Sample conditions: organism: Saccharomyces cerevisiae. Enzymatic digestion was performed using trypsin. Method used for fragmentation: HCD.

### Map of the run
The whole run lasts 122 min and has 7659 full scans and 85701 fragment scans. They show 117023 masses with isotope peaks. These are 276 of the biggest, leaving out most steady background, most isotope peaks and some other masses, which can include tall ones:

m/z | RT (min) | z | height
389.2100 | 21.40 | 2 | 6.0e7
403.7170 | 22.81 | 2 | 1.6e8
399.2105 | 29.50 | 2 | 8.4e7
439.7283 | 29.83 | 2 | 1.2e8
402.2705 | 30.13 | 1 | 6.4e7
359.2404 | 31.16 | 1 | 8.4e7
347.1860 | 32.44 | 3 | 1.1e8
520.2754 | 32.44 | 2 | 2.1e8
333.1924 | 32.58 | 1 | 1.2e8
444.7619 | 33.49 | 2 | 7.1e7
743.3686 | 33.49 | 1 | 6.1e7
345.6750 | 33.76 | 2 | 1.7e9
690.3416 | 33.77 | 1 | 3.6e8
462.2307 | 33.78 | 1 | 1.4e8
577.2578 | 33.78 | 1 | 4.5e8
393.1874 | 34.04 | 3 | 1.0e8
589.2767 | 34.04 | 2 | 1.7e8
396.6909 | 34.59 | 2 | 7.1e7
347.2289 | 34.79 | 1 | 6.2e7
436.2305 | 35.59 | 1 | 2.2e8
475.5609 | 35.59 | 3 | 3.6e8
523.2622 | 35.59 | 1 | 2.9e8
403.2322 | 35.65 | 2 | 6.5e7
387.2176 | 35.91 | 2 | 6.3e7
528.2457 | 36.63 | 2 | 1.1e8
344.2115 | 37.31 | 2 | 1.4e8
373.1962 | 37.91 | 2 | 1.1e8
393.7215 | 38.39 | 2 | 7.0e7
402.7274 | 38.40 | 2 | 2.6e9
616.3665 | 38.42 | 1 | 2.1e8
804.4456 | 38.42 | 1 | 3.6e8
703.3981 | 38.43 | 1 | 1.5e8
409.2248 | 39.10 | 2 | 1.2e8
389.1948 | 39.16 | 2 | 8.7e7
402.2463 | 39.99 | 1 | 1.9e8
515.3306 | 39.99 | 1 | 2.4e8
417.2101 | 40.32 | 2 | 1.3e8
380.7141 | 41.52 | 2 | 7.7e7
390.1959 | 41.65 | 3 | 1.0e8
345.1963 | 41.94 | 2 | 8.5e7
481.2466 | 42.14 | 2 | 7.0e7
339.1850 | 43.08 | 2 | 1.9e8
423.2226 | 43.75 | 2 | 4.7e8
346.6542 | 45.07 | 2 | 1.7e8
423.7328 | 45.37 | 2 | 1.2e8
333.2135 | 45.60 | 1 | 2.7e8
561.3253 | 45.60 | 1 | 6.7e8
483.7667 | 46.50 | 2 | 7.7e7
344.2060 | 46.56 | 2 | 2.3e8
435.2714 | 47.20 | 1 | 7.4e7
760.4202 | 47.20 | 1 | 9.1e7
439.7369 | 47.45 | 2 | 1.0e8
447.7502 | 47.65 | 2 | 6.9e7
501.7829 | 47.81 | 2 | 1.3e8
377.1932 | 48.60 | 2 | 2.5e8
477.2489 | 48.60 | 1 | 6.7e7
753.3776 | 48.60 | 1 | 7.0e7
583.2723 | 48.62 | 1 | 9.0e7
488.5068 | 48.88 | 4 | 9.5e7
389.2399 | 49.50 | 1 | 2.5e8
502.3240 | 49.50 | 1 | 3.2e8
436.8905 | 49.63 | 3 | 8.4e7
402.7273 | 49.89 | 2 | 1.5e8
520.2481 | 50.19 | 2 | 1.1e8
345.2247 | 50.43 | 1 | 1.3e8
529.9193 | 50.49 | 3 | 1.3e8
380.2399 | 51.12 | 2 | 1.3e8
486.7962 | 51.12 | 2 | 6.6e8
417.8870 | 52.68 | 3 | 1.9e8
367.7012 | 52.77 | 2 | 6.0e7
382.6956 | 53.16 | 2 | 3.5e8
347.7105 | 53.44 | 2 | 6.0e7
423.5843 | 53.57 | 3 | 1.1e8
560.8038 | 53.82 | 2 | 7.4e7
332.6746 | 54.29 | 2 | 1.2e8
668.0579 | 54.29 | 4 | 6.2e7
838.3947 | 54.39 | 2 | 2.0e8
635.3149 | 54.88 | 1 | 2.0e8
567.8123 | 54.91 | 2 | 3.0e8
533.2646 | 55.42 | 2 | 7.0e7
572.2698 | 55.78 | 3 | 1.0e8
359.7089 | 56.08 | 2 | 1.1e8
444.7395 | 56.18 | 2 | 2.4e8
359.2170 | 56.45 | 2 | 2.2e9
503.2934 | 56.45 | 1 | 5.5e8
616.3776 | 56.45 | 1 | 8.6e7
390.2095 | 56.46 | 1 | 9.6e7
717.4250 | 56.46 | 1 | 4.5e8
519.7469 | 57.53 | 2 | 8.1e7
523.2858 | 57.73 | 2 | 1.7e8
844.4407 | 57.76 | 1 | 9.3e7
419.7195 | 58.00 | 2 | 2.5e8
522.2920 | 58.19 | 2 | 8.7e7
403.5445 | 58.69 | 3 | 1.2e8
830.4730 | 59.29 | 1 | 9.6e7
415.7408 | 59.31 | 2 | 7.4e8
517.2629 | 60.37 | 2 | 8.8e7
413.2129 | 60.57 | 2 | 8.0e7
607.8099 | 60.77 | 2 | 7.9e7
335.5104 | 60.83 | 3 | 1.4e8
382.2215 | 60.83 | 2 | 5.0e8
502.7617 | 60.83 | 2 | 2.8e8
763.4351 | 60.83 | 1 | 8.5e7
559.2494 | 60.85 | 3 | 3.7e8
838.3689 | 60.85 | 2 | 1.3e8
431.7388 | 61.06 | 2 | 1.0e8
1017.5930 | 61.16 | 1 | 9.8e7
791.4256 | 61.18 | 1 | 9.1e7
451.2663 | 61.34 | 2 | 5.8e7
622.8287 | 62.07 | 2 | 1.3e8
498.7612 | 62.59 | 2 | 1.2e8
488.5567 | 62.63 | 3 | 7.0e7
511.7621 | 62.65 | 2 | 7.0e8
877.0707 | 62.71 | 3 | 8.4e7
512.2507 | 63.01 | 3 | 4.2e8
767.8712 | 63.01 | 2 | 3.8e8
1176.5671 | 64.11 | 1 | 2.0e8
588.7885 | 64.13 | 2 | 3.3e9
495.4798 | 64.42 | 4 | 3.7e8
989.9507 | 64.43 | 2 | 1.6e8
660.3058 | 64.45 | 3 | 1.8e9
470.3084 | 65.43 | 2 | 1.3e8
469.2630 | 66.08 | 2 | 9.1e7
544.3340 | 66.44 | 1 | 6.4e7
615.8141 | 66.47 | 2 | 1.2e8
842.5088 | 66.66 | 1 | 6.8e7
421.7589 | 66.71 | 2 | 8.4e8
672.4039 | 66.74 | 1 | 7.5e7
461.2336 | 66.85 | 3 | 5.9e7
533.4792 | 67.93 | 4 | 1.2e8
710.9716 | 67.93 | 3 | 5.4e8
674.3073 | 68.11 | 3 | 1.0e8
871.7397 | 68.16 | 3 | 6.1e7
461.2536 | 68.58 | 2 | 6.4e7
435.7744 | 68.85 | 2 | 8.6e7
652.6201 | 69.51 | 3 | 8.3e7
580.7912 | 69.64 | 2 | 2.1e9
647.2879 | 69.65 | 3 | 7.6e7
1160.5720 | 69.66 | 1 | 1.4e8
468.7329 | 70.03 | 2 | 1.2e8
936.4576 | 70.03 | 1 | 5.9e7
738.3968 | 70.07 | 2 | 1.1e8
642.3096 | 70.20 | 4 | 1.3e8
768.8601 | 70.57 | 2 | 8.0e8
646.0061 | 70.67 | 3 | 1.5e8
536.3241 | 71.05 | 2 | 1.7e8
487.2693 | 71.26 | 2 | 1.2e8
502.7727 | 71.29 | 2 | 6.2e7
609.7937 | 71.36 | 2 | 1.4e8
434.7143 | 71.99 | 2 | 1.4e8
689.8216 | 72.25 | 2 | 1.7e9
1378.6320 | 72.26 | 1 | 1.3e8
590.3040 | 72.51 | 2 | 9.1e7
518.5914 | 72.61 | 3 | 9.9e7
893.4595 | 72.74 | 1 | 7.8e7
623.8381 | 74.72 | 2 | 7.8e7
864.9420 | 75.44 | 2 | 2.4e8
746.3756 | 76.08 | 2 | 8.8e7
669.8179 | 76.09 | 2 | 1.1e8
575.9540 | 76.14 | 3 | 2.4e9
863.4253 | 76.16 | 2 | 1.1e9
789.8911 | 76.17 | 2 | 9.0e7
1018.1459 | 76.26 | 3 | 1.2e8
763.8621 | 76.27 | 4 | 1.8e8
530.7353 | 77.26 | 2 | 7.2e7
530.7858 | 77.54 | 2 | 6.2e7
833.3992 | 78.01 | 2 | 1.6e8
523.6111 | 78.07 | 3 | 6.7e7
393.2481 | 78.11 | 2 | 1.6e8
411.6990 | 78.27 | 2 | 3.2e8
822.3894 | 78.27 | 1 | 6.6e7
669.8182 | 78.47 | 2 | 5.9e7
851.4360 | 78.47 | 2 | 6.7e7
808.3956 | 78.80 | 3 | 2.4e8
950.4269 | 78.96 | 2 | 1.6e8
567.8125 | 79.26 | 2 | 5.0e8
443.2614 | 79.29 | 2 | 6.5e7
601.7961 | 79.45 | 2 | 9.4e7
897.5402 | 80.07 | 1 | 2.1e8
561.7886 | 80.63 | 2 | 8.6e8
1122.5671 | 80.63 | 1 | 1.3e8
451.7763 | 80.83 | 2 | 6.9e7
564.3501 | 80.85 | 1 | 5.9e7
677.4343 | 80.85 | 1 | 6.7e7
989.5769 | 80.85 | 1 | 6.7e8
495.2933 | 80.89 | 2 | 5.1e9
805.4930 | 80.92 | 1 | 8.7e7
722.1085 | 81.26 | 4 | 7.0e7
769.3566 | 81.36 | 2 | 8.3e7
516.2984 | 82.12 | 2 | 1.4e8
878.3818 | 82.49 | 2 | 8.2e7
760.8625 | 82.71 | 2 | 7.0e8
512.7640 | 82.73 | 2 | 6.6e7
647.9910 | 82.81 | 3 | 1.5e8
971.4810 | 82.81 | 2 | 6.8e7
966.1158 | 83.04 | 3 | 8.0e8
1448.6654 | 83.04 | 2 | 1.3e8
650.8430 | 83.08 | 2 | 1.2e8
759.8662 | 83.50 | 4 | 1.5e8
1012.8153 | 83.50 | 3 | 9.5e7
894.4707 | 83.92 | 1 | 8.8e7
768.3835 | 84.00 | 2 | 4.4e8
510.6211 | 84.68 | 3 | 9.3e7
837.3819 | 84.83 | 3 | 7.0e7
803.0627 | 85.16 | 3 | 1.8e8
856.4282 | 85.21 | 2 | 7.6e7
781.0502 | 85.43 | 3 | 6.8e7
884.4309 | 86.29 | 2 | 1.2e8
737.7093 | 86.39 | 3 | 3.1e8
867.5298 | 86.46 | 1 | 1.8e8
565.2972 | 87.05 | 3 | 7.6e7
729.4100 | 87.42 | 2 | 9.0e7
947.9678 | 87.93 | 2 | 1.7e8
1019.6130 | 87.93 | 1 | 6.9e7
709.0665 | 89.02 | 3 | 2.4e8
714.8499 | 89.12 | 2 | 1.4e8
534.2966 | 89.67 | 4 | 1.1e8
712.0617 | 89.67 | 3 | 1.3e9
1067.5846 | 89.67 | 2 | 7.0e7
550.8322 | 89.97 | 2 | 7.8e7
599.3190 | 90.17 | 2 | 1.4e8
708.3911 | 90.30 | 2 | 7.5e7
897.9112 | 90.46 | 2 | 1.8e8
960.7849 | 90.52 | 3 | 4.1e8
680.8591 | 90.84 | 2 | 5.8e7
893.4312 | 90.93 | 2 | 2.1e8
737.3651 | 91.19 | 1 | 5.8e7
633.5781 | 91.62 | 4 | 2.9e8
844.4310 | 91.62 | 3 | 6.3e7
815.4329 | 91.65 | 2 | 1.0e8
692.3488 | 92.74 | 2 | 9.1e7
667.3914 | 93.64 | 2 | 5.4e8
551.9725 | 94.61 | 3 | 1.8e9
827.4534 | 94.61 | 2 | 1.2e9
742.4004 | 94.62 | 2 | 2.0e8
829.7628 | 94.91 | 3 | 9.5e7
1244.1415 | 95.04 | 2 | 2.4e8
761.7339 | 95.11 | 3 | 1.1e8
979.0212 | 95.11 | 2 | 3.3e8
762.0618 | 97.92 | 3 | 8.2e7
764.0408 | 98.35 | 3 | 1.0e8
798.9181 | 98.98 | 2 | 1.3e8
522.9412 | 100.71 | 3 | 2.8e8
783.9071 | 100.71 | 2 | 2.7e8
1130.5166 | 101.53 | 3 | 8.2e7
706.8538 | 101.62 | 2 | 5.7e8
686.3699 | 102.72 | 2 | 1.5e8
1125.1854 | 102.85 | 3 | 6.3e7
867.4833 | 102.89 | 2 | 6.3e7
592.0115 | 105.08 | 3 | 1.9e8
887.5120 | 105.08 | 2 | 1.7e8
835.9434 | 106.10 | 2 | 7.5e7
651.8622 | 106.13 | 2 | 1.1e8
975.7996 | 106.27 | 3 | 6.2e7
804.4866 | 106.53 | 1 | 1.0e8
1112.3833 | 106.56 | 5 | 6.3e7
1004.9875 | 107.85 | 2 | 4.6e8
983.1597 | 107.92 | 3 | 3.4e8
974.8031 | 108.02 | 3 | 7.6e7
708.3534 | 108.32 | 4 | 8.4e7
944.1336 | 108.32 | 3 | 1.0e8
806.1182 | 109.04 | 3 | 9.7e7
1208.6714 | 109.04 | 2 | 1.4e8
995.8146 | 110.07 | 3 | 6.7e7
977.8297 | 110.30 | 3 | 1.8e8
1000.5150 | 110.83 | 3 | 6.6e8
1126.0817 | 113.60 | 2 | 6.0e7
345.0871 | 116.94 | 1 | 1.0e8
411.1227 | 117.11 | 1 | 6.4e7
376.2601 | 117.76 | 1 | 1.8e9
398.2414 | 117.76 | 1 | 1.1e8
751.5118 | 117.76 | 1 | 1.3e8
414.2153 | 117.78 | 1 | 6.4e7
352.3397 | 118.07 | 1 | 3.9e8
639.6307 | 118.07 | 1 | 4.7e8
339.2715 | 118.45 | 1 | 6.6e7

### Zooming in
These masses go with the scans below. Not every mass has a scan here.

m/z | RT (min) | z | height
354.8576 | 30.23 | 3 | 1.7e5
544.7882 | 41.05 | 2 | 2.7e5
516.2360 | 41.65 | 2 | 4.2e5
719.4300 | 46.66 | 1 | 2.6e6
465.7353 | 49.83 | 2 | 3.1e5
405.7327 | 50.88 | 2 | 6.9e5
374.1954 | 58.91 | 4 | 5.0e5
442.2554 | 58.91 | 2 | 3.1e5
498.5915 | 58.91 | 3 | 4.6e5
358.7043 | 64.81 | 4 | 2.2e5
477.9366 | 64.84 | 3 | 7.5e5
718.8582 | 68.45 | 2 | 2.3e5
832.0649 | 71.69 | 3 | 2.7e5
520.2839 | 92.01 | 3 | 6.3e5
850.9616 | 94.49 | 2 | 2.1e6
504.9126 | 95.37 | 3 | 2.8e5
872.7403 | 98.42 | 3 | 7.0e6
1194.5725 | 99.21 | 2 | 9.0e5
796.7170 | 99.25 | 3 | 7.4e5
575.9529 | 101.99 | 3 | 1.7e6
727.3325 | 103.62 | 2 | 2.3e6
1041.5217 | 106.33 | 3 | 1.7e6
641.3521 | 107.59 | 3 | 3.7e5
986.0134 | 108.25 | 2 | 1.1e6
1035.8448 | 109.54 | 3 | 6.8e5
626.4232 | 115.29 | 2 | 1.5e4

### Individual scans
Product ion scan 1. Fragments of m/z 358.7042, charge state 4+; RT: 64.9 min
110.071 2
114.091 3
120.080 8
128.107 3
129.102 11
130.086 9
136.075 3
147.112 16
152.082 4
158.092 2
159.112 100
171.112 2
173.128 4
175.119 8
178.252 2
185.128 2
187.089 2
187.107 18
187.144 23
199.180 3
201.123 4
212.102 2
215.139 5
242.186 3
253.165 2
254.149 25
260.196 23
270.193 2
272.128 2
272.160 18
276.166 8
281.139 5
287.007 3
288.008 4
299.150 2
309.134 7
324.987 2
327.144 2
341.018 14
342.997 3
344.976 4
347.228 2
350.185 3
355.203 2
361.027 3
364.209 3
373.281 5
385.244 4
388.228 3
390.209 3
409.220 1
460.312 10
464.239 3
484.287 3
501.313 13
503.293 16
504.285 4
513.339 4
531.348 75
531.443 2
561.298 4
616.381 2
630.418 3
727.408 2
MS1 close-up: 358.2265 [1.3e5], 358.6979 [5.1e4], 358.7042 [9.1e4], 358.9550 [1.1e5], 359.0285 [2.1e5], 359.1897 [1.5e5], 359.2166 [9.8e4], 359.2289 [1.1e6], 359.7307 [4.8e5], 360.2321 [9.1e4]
Assigned peaks: 120.080 [imm(F)] | 129.102 [y1-H2O] | 130.086 [y1-NH3] | 147.112 [y1] | 242.186 [y2-H2O] | 253.165 [b2-NH3] | 260.196 [y2] | 270.193 [b2] | 347.228 [y3] | 355.203 [b6-H2O²⁺] | 364.209 [b6²⁺] | 484.287 [b4] | 727.408 [b6]
Best match: IRVDKDPNFSIK (0.90)

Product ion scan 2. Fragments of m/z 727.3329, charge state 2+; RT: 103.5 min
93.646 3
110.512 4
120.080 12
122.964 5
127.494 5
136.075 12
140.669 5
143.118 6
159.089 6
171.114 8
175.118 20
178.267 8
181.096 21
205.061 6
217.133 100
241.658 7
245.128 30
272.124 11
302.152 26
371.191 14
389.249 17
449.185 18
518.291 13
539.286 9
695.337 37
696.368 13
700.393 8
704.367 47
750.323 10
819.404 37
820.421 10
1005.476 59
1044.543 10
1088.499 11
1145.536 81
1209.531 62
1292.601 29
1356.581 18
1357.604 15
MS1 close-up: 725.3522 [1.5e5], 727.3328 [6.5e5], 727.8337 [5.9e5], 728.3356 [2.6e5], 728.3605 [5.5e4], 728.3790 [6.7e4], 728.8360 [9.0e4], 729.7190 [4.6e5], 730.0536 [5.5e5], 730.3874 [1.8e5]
Assigned peaks: 120.080 [imm(F)] | 159.089 [imm(W)] | 175.118 [y1] | 217.133 [a2] | 245.128 [b2] | 302.152 [b3] | 389.249 [y3] | 449.185 [b4] | 518.291 [y4] | 704.367 [y5] | 819.404 [y6] | 1005.476 [y7] | 1145.536 [y9-CH4SO] | 1209.531 [y9] | 1292.601 [y10-CH4SO]
Best match: PFGM(ox)WDWETLR (0.99)

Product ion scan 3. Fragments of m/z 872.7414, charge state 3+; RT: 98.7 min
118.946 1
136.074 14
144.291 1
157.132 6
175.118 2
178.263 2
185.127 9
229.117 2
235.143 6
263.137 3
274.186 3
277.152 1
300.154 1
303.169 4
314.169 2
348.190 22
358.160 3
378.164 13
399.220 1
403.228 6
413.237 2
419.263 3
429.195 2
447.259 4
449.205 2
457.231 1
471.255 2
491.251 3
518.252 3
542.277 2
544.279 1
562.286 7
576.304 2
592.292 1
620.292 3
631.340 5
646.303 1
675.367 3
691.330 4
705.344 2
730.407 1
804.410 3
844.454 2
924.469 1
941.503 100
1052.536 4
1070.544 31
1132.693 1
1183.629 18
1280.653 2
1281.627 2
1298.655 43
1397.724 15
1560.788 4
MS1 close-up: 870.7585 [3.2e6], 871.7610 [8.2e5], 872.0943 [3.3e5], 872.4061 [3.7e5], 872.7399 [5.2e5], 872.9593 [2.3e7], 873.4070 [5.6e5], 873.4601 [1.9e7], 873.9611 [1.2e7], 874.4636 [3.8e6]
Assigned peaks: -
Best match: not identified

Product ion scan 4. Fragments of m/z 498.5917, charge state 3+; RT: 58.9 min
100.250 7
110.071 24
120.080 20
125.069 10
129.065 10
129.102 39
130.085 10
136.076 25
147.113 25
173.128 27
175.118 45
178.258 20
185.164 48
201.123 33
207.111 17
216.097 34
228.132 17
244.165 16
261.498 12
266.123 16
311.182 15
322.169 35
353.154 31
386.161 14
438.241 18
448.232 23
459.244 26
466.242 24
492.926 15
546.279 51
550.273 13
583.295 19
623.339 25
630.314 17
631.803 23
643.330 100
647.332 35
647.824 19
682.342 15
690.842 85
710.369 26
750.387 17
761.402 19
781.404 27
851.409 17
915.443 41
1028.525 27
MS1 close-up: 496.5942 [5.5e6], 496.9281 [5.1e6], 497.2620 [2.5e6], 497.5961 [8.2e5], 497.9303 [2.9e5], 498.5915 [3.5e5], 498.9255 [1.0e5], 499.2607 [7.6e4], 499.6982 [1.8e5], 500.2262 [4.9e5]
Assigned peaks: 110.071 [imm(H)] | 120.080 [imm(F)] | 129.065 [int(GA)] | 173.128 [a2] | 175.118 [y1] | 201.123 [b2] | 216.097 [int(NT)] | 266.123 [int(GAH)] | 322.169 [y5²⁺] | 353.154 [int(SGAH)] | 448.232 [b5-H2O] | 459.244 [y3] | 466.242 [b5] | 546.279 [y4] | 583.295 [y10²⁺] | 643.330 [y5] | 647.332 [y12²⁺] | 690.842 [y13²⁺] | 750.387 [b8] | 915.443 [y8] | 1028.525 [y9]
Best match: LSGAHIGNTPSFHR (0.99)

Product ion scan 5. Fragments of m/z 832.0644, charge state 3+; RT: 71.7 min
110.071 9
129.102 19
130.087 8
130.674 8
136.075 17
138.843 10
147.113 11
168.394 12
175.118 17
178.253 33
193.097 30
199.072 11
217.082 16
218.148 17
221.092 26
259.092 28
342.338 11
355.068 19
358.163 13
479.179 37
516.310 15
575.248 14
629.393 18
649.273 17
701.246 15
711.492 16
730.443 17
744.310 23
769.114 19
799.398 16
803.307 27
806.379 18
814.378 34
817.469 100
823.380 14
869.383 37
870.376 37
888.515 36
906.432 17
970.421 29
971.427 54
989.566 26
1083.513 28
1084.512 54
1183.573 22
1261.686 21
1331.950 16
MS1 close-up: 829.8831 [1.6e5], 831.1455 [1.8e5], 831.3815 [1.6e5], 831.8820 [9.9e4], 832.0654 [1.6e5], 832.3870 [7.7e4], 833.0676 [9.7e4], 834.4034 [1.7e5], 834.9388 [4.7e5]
Assigned peaks: 129.102 [y1-H2O] | 130.087 [y1-NH3] | 147.113 [y1] | 199.072 [b2-H2O] | 217.082 [b2] | 218.148 [y2] | 516.310 [y5] | 629.393 [y6] | 730.443 [y7] | 744.310 [b13-H2O²⁺] | 817.469 [y8] | 888.515 [y9] | 989.566 [y10]
Best match: ESLENDKEQESDTTASTLGQIAK (0.90)

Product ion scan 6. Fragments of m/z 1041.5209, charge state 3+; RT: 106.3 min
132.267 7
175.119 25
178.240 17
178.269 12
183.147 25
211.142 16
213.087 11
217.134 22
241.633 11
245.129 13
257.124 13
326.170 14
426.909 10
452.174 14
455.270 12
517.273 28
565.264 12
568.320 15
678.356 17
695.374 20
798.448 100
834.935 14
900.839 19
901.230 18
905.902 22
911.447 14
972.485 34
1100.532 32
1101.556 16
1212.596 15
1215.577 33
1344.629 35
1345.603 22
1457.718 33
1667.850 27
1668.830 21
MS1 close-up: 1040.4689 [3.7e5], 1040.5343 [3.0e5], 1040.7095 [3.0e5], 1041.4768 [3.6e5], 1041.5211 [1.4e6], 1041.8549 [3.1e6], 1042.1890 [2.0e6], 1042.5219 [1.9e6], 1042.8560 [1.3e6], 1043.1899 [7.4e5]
Assigned peaks: 175.119 [y1] | 183.147 [int(PI-CO)] | 211.142 [int(PI)] | 213.087 [int(PD)] | 217.134 [int(PF-CO)] | 245.129 [int(PF)] | 257.124 [b2] | 326.170 [int(PDL)] | 452.174 [b4-NH3] | 517.273 [y4] | 565.264 [b5-NH3] | 678.356 [b6-NH3] | 695.374 [b6] | 798.448 [y7] | 911.447 [b8] | 972.485 [y8] | 1100.532 [y9] | 1215.577 [y10] | 1344.629 [y11] | 1457.718 [y12] | 1667.850 [y14]
Best match: QQPDLLSEQTAPFPILEDQC[+71.0371]PALNLDR (0.90)

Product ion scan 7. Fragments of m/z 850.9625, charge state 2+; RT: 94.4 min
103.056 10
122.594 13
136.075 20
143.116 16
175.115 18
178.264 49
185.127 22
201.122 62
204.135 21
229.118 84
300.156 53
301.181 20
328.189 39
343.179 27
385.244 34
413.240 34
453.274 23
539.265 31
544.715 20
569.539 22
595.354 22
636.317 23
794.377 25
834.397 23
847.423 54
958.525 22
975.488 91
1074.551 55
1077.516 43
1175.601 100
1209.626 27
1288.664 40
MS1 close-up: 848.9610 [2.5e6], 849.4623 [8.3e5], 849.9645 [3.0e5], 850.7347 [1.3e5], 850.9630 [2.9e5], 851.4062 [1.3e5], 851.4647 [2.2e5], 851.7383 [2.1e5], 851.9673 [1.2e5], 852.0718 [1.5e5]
Assigned peaks: 185.127 [b2] | 300.156 [b3] | 385.244 [a4] | 413.240 [b4] | 847.423 [y8] | 975.488 [y9] | 1074.551 [y10] | 1175.601 [y11] | 1288.664 [y12]
Best match: LADLLTVQTSLADNAR (0.90)

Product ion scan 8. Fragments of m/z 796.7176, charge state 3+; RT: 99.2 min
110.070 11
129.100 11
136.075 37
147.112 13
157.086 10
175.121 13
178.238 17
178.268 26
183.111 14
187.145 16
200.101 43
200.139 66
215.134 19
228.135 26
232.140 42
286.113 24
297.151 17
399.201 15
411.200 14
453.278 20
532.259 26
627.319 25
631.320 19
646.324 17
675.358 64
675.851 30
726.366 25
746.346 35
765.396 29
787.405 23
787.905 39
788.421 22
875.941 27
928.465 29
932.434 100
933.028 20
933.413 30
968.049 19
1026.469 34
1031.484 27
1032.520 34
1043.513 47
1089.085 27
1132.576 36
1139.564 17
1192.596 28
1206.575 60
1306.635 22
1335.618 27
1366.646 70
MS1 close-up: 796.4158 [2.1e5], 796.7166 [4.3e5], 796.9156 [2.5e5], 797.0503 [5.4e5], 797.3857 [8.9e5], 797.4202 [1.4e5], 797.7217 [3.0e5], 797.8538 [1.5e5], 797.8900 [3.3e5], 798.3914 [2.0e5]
Assigned peaks: 136.075 [imm(Y)] | 147.112 [y1] | 187.145 [y3²⁺] | 200.101 [b2] | 399.201 [b4] | 627.319 [b6] | 726.366 [b7] | 928.465 [y7] | 1026.469 [y8-NH3] | 1043.513 [y8] | 1206.575 [y9] | 1335.618 [y10]
Best match: AQAQVEVAQQEYDYYNDLLK (0.99)

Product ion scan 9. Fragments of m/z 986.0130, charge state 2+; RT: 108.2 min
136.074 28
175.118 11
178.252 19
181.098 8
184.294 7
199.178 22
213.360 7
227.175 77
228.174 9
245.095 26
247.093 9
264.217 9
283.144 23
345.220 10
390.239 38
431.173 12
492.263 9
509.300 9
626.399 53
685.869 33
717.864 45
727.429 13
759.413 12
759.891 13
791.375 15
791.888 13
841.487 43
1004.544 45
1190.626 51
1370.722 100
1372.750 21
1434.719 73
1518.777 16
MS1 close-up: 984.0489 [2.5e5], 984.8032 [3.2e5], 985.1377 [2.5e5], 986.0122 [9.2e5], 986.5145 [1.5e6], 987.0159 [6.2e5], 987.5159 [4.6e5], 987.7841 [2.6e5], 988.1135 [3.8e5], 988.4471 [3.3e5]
Assigned peaks: 136.074 [imm(Y)] | 175.118 [y1] | 199.178 [a2] | 227.175 [b2] | 245.095 [int(PM(ox))] | 390.239 [b3] | 431.173 [int(PM(ox)W)] | 626.399 [y5] | 717.864 [y11²⁺] | 841.487 [y7] | 1004.544 [y8] | 1190.626 [y9] | 1370.722 [y11-CH4SO] | 1434.719 [y11]
Best match: LLYFPM(ox)WYNTPLQLR (0.99)

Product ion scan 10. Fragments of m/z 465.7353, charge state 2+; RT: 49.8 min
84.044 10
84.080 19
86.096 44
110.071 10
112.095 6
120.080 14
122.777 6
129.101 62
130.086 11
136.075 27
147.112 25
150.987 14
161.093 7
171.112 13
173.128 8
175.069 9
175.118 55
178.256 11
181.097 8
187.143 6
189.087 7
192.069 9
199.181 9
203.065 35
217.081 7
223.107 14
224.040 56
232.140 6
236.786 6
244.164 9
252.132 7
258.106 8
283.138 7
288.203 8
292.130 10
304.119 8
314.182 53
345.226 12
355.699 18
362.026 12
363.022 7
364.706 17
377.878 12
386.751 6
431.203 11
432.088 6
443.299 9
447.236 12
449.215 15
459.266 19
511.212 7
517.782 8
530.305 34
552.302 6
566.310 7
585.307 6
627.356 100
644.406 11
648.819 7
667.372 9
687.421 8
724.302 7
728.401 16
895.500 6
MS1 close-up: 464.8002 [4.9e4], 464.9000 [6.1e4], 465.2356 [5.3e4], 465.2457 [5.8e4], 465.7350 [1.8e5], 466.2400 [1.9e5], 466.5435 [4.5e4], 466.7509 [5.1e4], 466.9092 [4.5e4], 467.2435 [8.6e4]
Assigned peaks: 86.096 [imm(L/I)] | 171.112 [int(IG)] | 175.069 [a2] | 175.118 [y1] | 189.087 [int(DT-CO)] | 203.065 [b2] | 217.081 [int(DT)] | 232.140 [y2] | 283.138 [int(PAN)] | 304.119 [b3] | 314.182 [y6²⁺] | 345.226 [y3] | 355.699 [y7-H2O²⁺] | 364.706 [y7²⁺] | 459.266 [y4] | 530.305 [y5] | 627.356 [y6] | 728.401 [y7]
Best match: SDTPANIGR (0.99)

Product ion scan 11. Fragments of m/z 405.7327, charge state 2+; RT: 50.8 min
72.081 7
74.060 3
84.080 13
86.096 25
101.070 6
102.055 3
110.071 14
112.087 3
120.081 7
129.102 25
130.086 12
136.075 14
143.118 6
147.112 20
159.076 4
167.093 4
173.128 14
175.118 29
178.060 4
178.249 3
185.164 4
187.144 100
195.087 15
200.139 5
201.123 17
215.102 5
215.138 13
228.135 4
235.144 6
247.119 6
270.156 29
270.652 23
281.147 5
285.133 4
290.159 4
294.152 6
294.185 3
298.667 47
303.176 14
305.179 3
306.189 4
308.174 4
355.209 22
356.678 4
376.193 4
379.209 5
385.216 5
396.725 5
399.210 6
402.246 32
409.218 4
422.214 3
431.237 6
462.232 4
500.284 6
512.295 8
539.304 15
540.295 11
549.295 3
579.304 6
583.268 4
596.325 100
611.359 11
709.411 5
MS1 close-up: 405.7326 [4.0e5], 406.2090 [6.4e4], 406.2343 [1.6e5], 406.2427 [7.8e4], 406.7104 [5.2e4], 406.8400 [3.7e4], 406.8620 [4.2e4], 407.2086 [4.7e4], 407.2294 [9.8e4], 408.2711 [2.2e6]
Assigned peaks: 72.081 [imm(V)] | 74.060 [a1] | 86.096 [imm(L/I)] | 101.070 [imm(Q)] | 110.071 [imm(H)] | 112.087 [imm(R-NH3)] | 167.093 [int(GH-CO)] | 175.118 [y1] | 187.144 [a2] | 195.087 [int(GH)] | 200.139 [int(VQ-CO)] | 215.138 [b2] | 228.135 [int(VQ)] | 270.156 [y4²⁺] | 298.667 [y5²⁺] | 303.176 [y2] | 308.174 [int(LGH)] | 355.209 [y6²⁺] | 385.216 [y3-NH3] | 396.725 [p-H2O²⁺] | 402.246 [y3] | 409.218 [b4] | 422.214 [int(GHVQ)] | 539.304 [y4] | 579.304 [y5-NH3] | 596.325 [y5] | 709.411 [y6]
Best match: TLGHVQR (0.99)

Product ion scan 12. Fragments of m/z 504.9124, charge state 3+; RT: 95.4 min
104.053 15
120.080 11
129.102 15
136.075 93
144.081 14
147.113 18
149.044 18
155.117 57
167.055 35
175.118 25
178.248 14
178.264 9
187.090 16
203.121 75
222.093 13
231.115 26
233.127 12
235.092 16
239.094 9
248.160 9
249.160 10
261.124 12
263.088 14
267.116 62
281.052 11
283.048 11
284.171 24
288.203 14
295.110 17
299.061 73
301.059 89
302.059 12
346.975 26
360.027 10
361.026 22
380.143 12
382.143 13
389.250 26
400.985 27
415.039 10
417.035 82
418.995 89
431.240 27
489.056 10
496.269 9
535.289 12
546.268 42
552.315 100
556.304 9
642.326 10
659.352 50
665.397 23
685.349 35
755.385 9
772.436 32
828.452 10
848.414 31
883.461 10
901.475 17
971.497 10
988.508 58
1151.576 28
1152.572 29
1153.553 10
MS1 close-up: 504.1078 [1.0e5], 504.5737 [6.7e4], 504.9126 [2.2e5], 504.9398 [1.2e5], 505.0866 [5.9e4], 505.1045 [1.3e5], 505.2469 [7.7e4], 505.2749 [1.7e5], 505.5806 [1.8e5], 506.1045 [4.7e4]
Assigned peaks: 104.053 [imm(M)] | 120.080 [imm(F)] | 129.102 [y1-H2O] | 136.075 [imm(Y)] | 147.113 [y1] | 203.121 [a2] | 231.115 [b2] | 284.171 [y2] | 380.143 [int(YSE)] | 382.143 [int(MYS)] | 431.240 [y3] | 546.268 [y4] | 642.326 [y5-NH3] | 659.352 [y5] | 772.436 [y6] | 883.461 [y7-H2O] | 901.475 [y7] | 988.508 [y8] | 1151.576 [y9] | 1152.572 [y9 iso1]
Best match: VMMYSEILDFHK (0.99)

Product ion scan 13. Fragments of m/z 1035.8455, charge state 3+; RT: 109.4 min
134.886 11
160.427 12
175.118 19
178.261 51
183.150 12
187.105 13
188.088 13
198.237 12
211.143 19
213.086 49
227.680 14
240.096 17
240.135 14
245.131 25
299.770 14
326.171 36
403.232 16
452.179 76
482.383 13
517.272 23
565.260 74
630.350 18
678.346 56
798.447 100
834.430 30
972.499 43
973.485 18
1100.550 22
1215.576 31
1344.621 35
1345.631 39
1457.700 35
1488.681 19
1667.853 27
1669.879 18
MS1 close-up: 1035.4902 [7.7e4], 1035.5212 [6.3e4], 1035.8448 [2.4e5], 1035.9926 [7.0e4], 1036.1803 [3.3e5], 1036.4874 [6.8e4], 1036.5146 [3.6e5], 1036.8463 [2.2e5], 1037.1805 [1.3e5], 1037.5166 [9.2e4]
Compared with scan 6, the neutral mass is about 17.03 Da lighter. The peaks in common include scan 6's y4, y7, y8, y9, y10, y11, y12 and y14. Moved by the same mass: scan 6's b2 to 240.096, b6 to 678.346.
Assigned peaks: 175.118 [y1] | 183.150 [int(PI-CO)] | 211.143 [int(PI)] | 213.086 [int(PD)] | 240.096 [b2] | 326.171 [int(PDL)] | 403.232 [y3] | 452.179 [b4] | 517.272 [y4] | 565.260 [b5] | 630.350 [y5] | 678.346 [b6] | 798.447 [y7] | 834.430 [y14²⁺] | 972.499 [y8] | 1100.550 [y9] | 1215.576 [y10] | 1344.621 [y11] | 1345.631 [y11 iso1] | 1457.700 [y12] | 1667.853 [y14]
Best match: [-17.0265]-QQPDLLSEQTAPFPILEDQC[+71.0371]PALNLDR (0.90)

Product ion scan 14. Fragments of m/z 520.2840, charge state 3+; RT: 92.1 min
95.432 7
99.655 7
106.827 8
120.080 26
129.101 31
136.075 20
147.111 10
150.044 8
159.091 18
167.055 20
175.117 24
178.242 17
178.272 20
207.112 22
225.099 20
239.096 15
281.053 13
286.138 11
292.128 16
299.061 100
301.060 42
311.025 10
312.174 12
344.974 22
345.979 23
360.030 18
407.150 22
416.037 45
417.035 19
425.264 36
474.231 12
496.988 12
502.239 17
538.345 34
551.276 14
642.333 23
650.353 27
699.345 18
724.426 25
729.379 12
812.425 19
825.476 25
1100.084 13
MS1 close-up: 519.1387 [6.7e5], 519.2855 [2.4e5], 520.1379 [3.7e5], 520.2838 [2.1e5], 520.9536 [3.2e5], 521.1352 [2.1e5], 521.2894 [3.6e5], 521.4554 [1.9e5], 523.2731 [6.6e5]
Assigned peaks: 120.080 [imm(F)] | 159.091 [imm(W)] | 175.117 [y1] | 312.174 [y2] | 425.264 [y3] | 502.239 [b4-H2O] | 538.345 [y4] | 642.333 [y10²⁺] | 724.426 [y5] | 825.476 [y6]
Best match: FKEDTITWLLHR (0.99)

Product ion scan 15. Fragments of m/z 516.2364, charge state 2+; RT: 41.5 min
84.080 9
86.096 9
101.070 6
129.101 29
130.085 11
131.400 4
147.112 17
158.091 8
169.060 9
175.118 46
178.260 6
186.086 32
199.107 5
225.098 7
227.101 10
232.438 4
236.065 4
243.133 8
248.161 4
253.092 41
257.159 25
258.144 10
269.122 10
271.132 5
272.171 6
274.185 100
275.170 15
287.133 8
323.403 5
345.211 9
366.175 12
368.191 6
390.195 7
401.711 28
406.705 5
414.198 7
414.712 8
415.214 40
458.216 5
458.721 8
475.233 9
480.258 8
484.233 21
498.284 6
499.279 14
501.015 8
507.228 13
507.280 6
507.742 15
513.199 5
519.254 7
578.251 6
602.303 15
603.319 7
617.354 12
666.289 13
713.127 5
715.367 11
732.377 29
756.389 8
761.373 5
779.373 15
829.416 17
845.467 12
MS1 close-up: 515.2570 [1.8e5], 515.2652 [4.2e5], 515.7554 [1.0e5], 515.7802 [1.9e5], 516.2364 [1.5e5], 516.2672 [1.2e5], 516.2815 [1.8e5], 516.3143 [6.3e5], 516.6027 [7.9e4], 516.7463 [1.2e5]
Assigned peaks: 84.080 [imm(K-NH3)] | 86.096 [imm(L/I)] | 129.101 [y1-H2O] | 130.085 [y1-NH3] | 147.112 [y1] | 225.098 [a2] | 248.161 [y2] | 253.092 [b2] | 345.211 [y3] | 366.175 [b3] | 390.195 [y6²⁺] | 458.721 [y7²⁺] | 484.233 [p-CH4SO²⁺] | 507.228 [p-H2O²⁺] | 519.254 [y4] | 666.289 [y5] | 761.373 [y6-H2O] | 779.373 [y6]
Best match: DHIM[+15.9949]C[+71.0371]PTK (0.90)

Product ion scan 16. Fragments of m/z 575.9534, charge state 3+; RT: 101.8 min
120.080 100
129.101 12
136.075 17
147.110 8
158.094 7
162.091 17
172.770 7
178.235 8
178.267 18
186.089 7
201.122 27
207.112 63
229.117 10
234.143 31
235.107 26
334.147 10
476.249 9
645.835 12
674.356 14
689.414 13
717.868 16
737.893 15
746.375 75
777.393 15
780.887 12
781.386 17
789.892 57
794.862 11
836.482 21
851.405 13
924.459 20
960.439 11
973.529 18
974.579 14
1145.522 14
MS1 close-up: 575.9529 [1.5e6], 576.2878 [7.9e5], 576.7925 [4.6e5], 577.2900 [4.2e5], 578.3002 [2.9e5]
Assigned peaks: -
Best match: not identified

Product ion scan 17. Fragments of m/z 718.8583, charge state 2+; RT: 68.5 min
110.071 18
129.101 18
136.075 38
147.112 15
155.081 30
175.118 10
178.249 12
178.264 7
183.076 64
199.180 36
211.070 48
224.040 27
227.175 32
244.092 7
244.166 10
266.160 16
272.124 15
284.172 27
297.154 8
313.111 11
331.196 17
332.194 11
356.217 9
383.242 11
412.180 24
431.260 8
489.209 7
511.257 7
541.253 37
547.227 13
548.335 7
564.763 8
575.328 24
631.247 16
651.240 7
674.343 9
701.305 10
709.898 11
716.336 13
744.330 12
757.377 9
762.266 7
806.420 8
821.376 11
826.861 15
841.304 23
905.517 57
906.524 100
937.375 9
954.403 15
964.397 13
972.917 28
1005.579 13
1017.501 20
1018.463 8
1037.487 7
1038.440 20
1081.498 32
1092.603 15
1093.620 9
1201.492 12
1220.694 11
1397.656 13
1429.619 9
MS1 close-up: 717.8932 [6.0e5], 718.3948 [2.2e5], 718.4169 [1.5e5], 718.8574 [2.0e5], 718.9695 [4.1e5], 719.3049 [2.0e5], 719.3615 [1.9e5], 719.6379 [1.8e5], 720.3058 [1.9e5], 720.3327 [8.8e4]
Assigned peaks: 129.101 [y1-H2O] | 136.075 [imm(Y)] | 147.112 [y1] | 199.180 [a2] | 227.175 [b2] | 332.194 [y3] | 356.217 [b3] | 431.260 [y4] | 541.253 [y9²⁺] | 651.240 [int(PYM(ox)QD)] | 674.343 [y6] | 757.377 [y7-CH4SO] | 821.376 [y7] | 1017.501 [y9-CH4SO] | 1081.498 [y9]
Best match: ILEPYM(ox)QDVANK (0.99)

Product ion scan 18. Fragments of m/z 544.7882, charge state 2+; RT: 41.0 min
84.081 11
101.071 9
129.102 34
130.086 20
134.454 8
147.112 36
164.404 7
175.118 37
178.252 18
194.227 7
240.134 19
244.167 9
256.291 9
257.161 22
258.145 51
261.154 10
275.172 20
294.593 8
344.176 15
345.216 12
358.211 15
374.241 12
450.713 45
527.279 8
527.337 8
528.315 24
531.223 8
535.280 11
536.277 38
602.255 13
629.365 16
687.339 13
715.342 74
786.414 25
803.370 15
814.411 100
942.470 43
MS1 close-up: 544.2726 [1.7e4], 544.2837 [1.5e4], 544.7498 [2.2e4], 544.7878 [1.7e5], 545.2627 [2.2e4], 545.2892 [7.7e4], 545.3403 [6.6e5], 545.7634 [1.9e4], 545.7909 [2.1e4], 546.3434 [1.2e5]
Assigned peaks: 84.081 [imm(K-NH3)] | 101.071 [imm(Q)] | 129.102 [y1-H2O] | 130.086 [y1-NH3] | 147.112 [y1] | 257.161 [y2-H2O] | 258.145 [y2-NH3] | 275.172 [y2] | 374.241 [y3] | 531.223 [b5] | 536.277 [p-NH3²⁺] | 602.255 [b6] | 715.342 [b7] | 786.414 [a8] | 814.411 [b8] | 942.470 [b9]
Best match: SGDRDAIVQK (0.99)

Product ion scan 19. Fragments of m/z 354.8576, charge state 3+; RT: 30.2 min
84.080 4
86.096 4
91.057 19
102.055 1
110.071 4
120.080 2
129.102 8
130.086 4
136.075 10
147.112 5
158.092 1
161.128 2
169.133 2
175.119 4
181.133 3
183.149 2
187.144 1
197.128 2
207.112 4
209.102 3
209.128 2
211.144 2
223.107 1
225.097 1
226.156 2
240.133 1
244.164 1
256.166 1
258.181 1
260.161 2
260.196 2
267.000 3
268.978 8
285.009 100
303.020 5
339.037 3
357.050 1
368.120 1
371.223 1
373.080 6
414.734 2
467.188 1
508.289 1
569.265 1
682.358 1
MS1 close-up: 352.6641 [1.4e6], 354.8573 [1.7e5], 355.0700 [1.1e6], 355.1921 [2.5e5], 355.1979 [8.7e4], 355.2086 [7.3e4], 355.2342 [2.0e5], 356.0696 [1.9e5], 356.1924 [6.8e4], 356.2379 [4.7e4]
Assigned peaks: 84.080 [imm(K-NH3)] | 86.096 [imm(L/I)] | 102.055 [imm(E)] | 110.071 [imm(H)] | 129.102 [y1-H2O] | 130.086 [y1-NH3] | 136.075 [imm(Y)] | 147.112 [y1] | 207.112 [a2] | 260.196 [y2] | 371.223 [y6²⁺] | 414.734 [y7²⁺]
Best match: AYSSHKELK (0.90)

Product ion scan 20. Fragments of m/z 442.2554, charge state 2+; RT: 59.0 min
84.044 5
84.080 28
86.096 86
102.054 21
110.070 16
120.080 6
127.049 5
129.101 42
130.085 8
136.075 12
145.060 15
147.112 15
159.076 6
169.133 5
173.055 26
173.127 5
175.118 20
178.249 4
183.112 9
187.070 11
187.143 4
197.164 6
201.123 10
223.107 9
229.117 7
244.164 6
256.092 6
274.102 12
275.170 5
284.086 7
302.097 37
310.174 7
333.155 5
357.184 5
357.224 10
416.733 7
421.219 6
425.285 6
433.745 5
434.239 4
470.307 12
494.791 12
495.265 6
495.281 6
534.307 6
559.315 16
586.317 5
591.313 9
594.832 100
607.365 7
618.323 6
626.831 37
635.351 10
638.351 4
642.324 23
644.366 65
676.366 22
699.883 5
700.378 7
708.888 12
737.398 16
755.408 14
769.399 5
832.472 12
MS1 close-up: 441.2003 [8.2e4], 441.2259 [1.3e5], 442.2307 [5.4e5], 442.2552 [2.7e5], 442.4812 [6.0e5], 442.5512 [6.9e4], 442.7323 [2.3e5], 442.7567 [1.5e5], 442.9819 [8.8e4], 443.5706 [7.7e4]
Assigned peaks: 84.080 [imm(K-NH3)] | 86.096 [imm(L/I)] | 120.080 [imm(F)] | 129.101 [y1-H2O] | 130.085 [y1-NH3] | 136.075 [imm(Y)] | 147.112 [y1] | 310.174 [y2] | 333.155 [int(FAN)] | 433.745 [p-NH3²⁺] | 495.265 [y4] | 642.324 [y5] | 737.398 [b6] | 755.408 [y6]
Best match: KLFANYK (0.98)

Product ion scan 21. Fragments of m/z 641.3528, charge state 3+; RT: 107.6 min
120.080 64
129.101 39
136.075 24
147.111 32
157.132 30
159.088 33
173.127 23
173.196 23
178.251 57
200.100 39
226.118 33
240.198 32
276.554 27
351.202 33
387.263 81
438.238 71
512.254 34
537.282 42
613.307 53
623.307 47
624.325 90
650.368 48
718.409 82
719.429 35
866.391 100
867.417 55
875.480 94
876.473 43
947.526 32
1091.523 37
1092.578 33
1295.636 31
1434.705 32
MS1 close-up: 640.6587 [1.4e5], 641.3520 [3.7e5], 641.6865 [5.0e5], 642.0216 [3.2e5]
Assigned peaks: 120.080 [imm(F)] | 129.101 [y1-H2O] | 147.111 [y1] | 351.202 [y3] | 438.238 [y7²⁺] | 537.282 [y4] | 650.368 [y5] | 718.409 [b6] | 875.480 [y7]
Best match: KITDLFLDTPQIWFGK (0.90)

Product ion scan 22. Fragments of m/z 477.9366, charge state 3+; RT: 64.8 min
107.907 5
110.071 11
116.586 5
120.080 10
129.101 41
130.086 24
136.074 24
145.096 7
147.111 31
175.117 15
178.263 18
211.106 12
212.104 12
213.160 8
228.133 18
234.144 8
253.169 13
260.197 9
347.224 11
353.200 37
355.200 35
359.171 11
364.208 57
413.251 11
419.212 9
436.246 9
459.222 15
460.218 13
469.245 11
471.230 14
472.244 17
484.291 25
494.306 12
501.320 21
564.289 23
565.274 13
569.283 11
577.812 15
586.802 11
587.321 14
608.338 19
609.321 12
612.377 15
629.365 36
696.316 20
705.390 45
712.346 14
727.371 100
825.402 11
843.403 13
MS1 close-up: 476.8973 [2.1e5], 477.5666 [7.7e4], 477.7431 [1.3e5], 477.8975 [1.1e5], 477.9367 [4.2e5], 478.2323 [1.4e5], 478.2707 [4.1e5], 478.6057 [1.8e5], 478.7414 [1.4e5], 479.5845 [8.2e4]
The same neutral mass as scan 1, at another charge and at about the same time. Recurring here: scan 1's b4, b6²⁺, y1, y2 and y3.
Assigned peaks: 120.080 [imm(F)] | 129.101 [y1-H2O] | 130.086 [y1-NH3] | 147.111 [y1] | 253.169 [b2-NH3] | 260.197 [y2] | 347.224 [y3] | 353.200 [y6²⁺] | 355.200 [b6-H2O²⁺] | 359.171 [int(PNF)] | 364.208 [b6²⁺] | 484.291 [b4] | 494.306 [y4] | 577.812 [b10-H2O²⁺] | 586.802 [b10²⁺] | 608.338 [y5] | 612.377 [b5] | 705.390 [y6]
Best match: IRVDKDPNFSIK (0.99)

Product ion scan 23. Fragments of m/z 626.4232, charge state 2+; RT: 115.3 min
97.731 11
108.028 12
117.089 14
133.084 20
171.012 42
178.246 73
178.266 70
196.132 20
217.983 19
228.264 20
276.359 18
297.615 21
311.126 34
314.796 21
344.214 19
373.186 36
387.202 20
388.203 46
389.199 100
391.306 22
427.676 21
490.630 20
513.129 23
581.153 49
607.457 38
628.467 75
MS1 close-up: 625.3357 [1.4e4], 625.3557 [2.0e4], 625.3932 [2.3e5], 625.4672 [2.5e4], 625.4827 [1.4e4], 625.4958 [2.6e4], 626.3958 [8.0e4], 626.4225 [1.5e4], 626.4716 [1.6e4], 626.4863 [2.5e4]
Assigned peaks: -
Best match: unassigned

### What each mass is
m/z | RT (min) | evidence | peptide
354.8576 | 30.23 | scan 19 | AYSSHKELK
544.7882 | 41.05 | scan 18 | SGDRDAIVQK
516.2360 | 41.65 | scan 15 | DHIM[+15.9949]C[+71.0371]PTK
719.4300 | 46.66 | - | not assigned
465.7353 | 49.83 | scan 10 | SDTPANIGR
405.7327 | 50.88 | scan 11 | TLGHVQR
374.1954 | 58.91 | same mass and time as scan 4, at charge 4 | LSGAHIGNTPSFHR
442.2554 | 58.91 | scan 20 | KLFANYK
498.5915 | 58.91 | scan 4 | LSGAHIGNTPSFHR
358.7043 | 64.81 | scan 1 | IRVDKDPNFSIK
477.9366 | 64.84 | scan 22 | IRVDKDPNFSIK
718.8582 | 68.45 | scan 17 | ILEPYM(ox)QDVANK
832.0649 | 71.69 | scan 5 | ESLENDKEQESDTTASTLGQIAK
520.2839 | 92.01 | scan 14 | FKEDTITWLLHR
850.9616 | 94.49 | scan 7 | LADLLTVQTSLADNAR
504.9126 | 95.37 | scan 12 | VMMYSEILDFHK
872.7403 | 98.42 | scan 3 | not assigned
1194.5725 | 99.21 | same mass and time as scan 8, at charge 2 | AQAQVEVAQQEYDYYNDLLK
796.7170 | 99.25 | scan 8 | AQAQVEVAQQEYDYYNDLLK
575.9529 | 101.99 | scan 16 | not assigned
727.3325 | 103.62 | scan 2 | PFGM(ox)WDWETLR
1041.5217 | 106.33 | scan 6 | QQPDLLSEQTAPFPILEDQC[+71.0371]PALNLDR
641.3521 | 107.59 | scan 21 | KITDLFLDTPQIWFGK
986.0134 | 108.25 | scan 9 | LLYFPM(ox)WYNTPLQLR
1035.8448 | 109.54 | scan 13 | [-17.0265]-QQPDLLSEQTAPFPILEDQC[+71.0371]PALNLDR
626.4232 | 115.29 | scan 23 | not assigned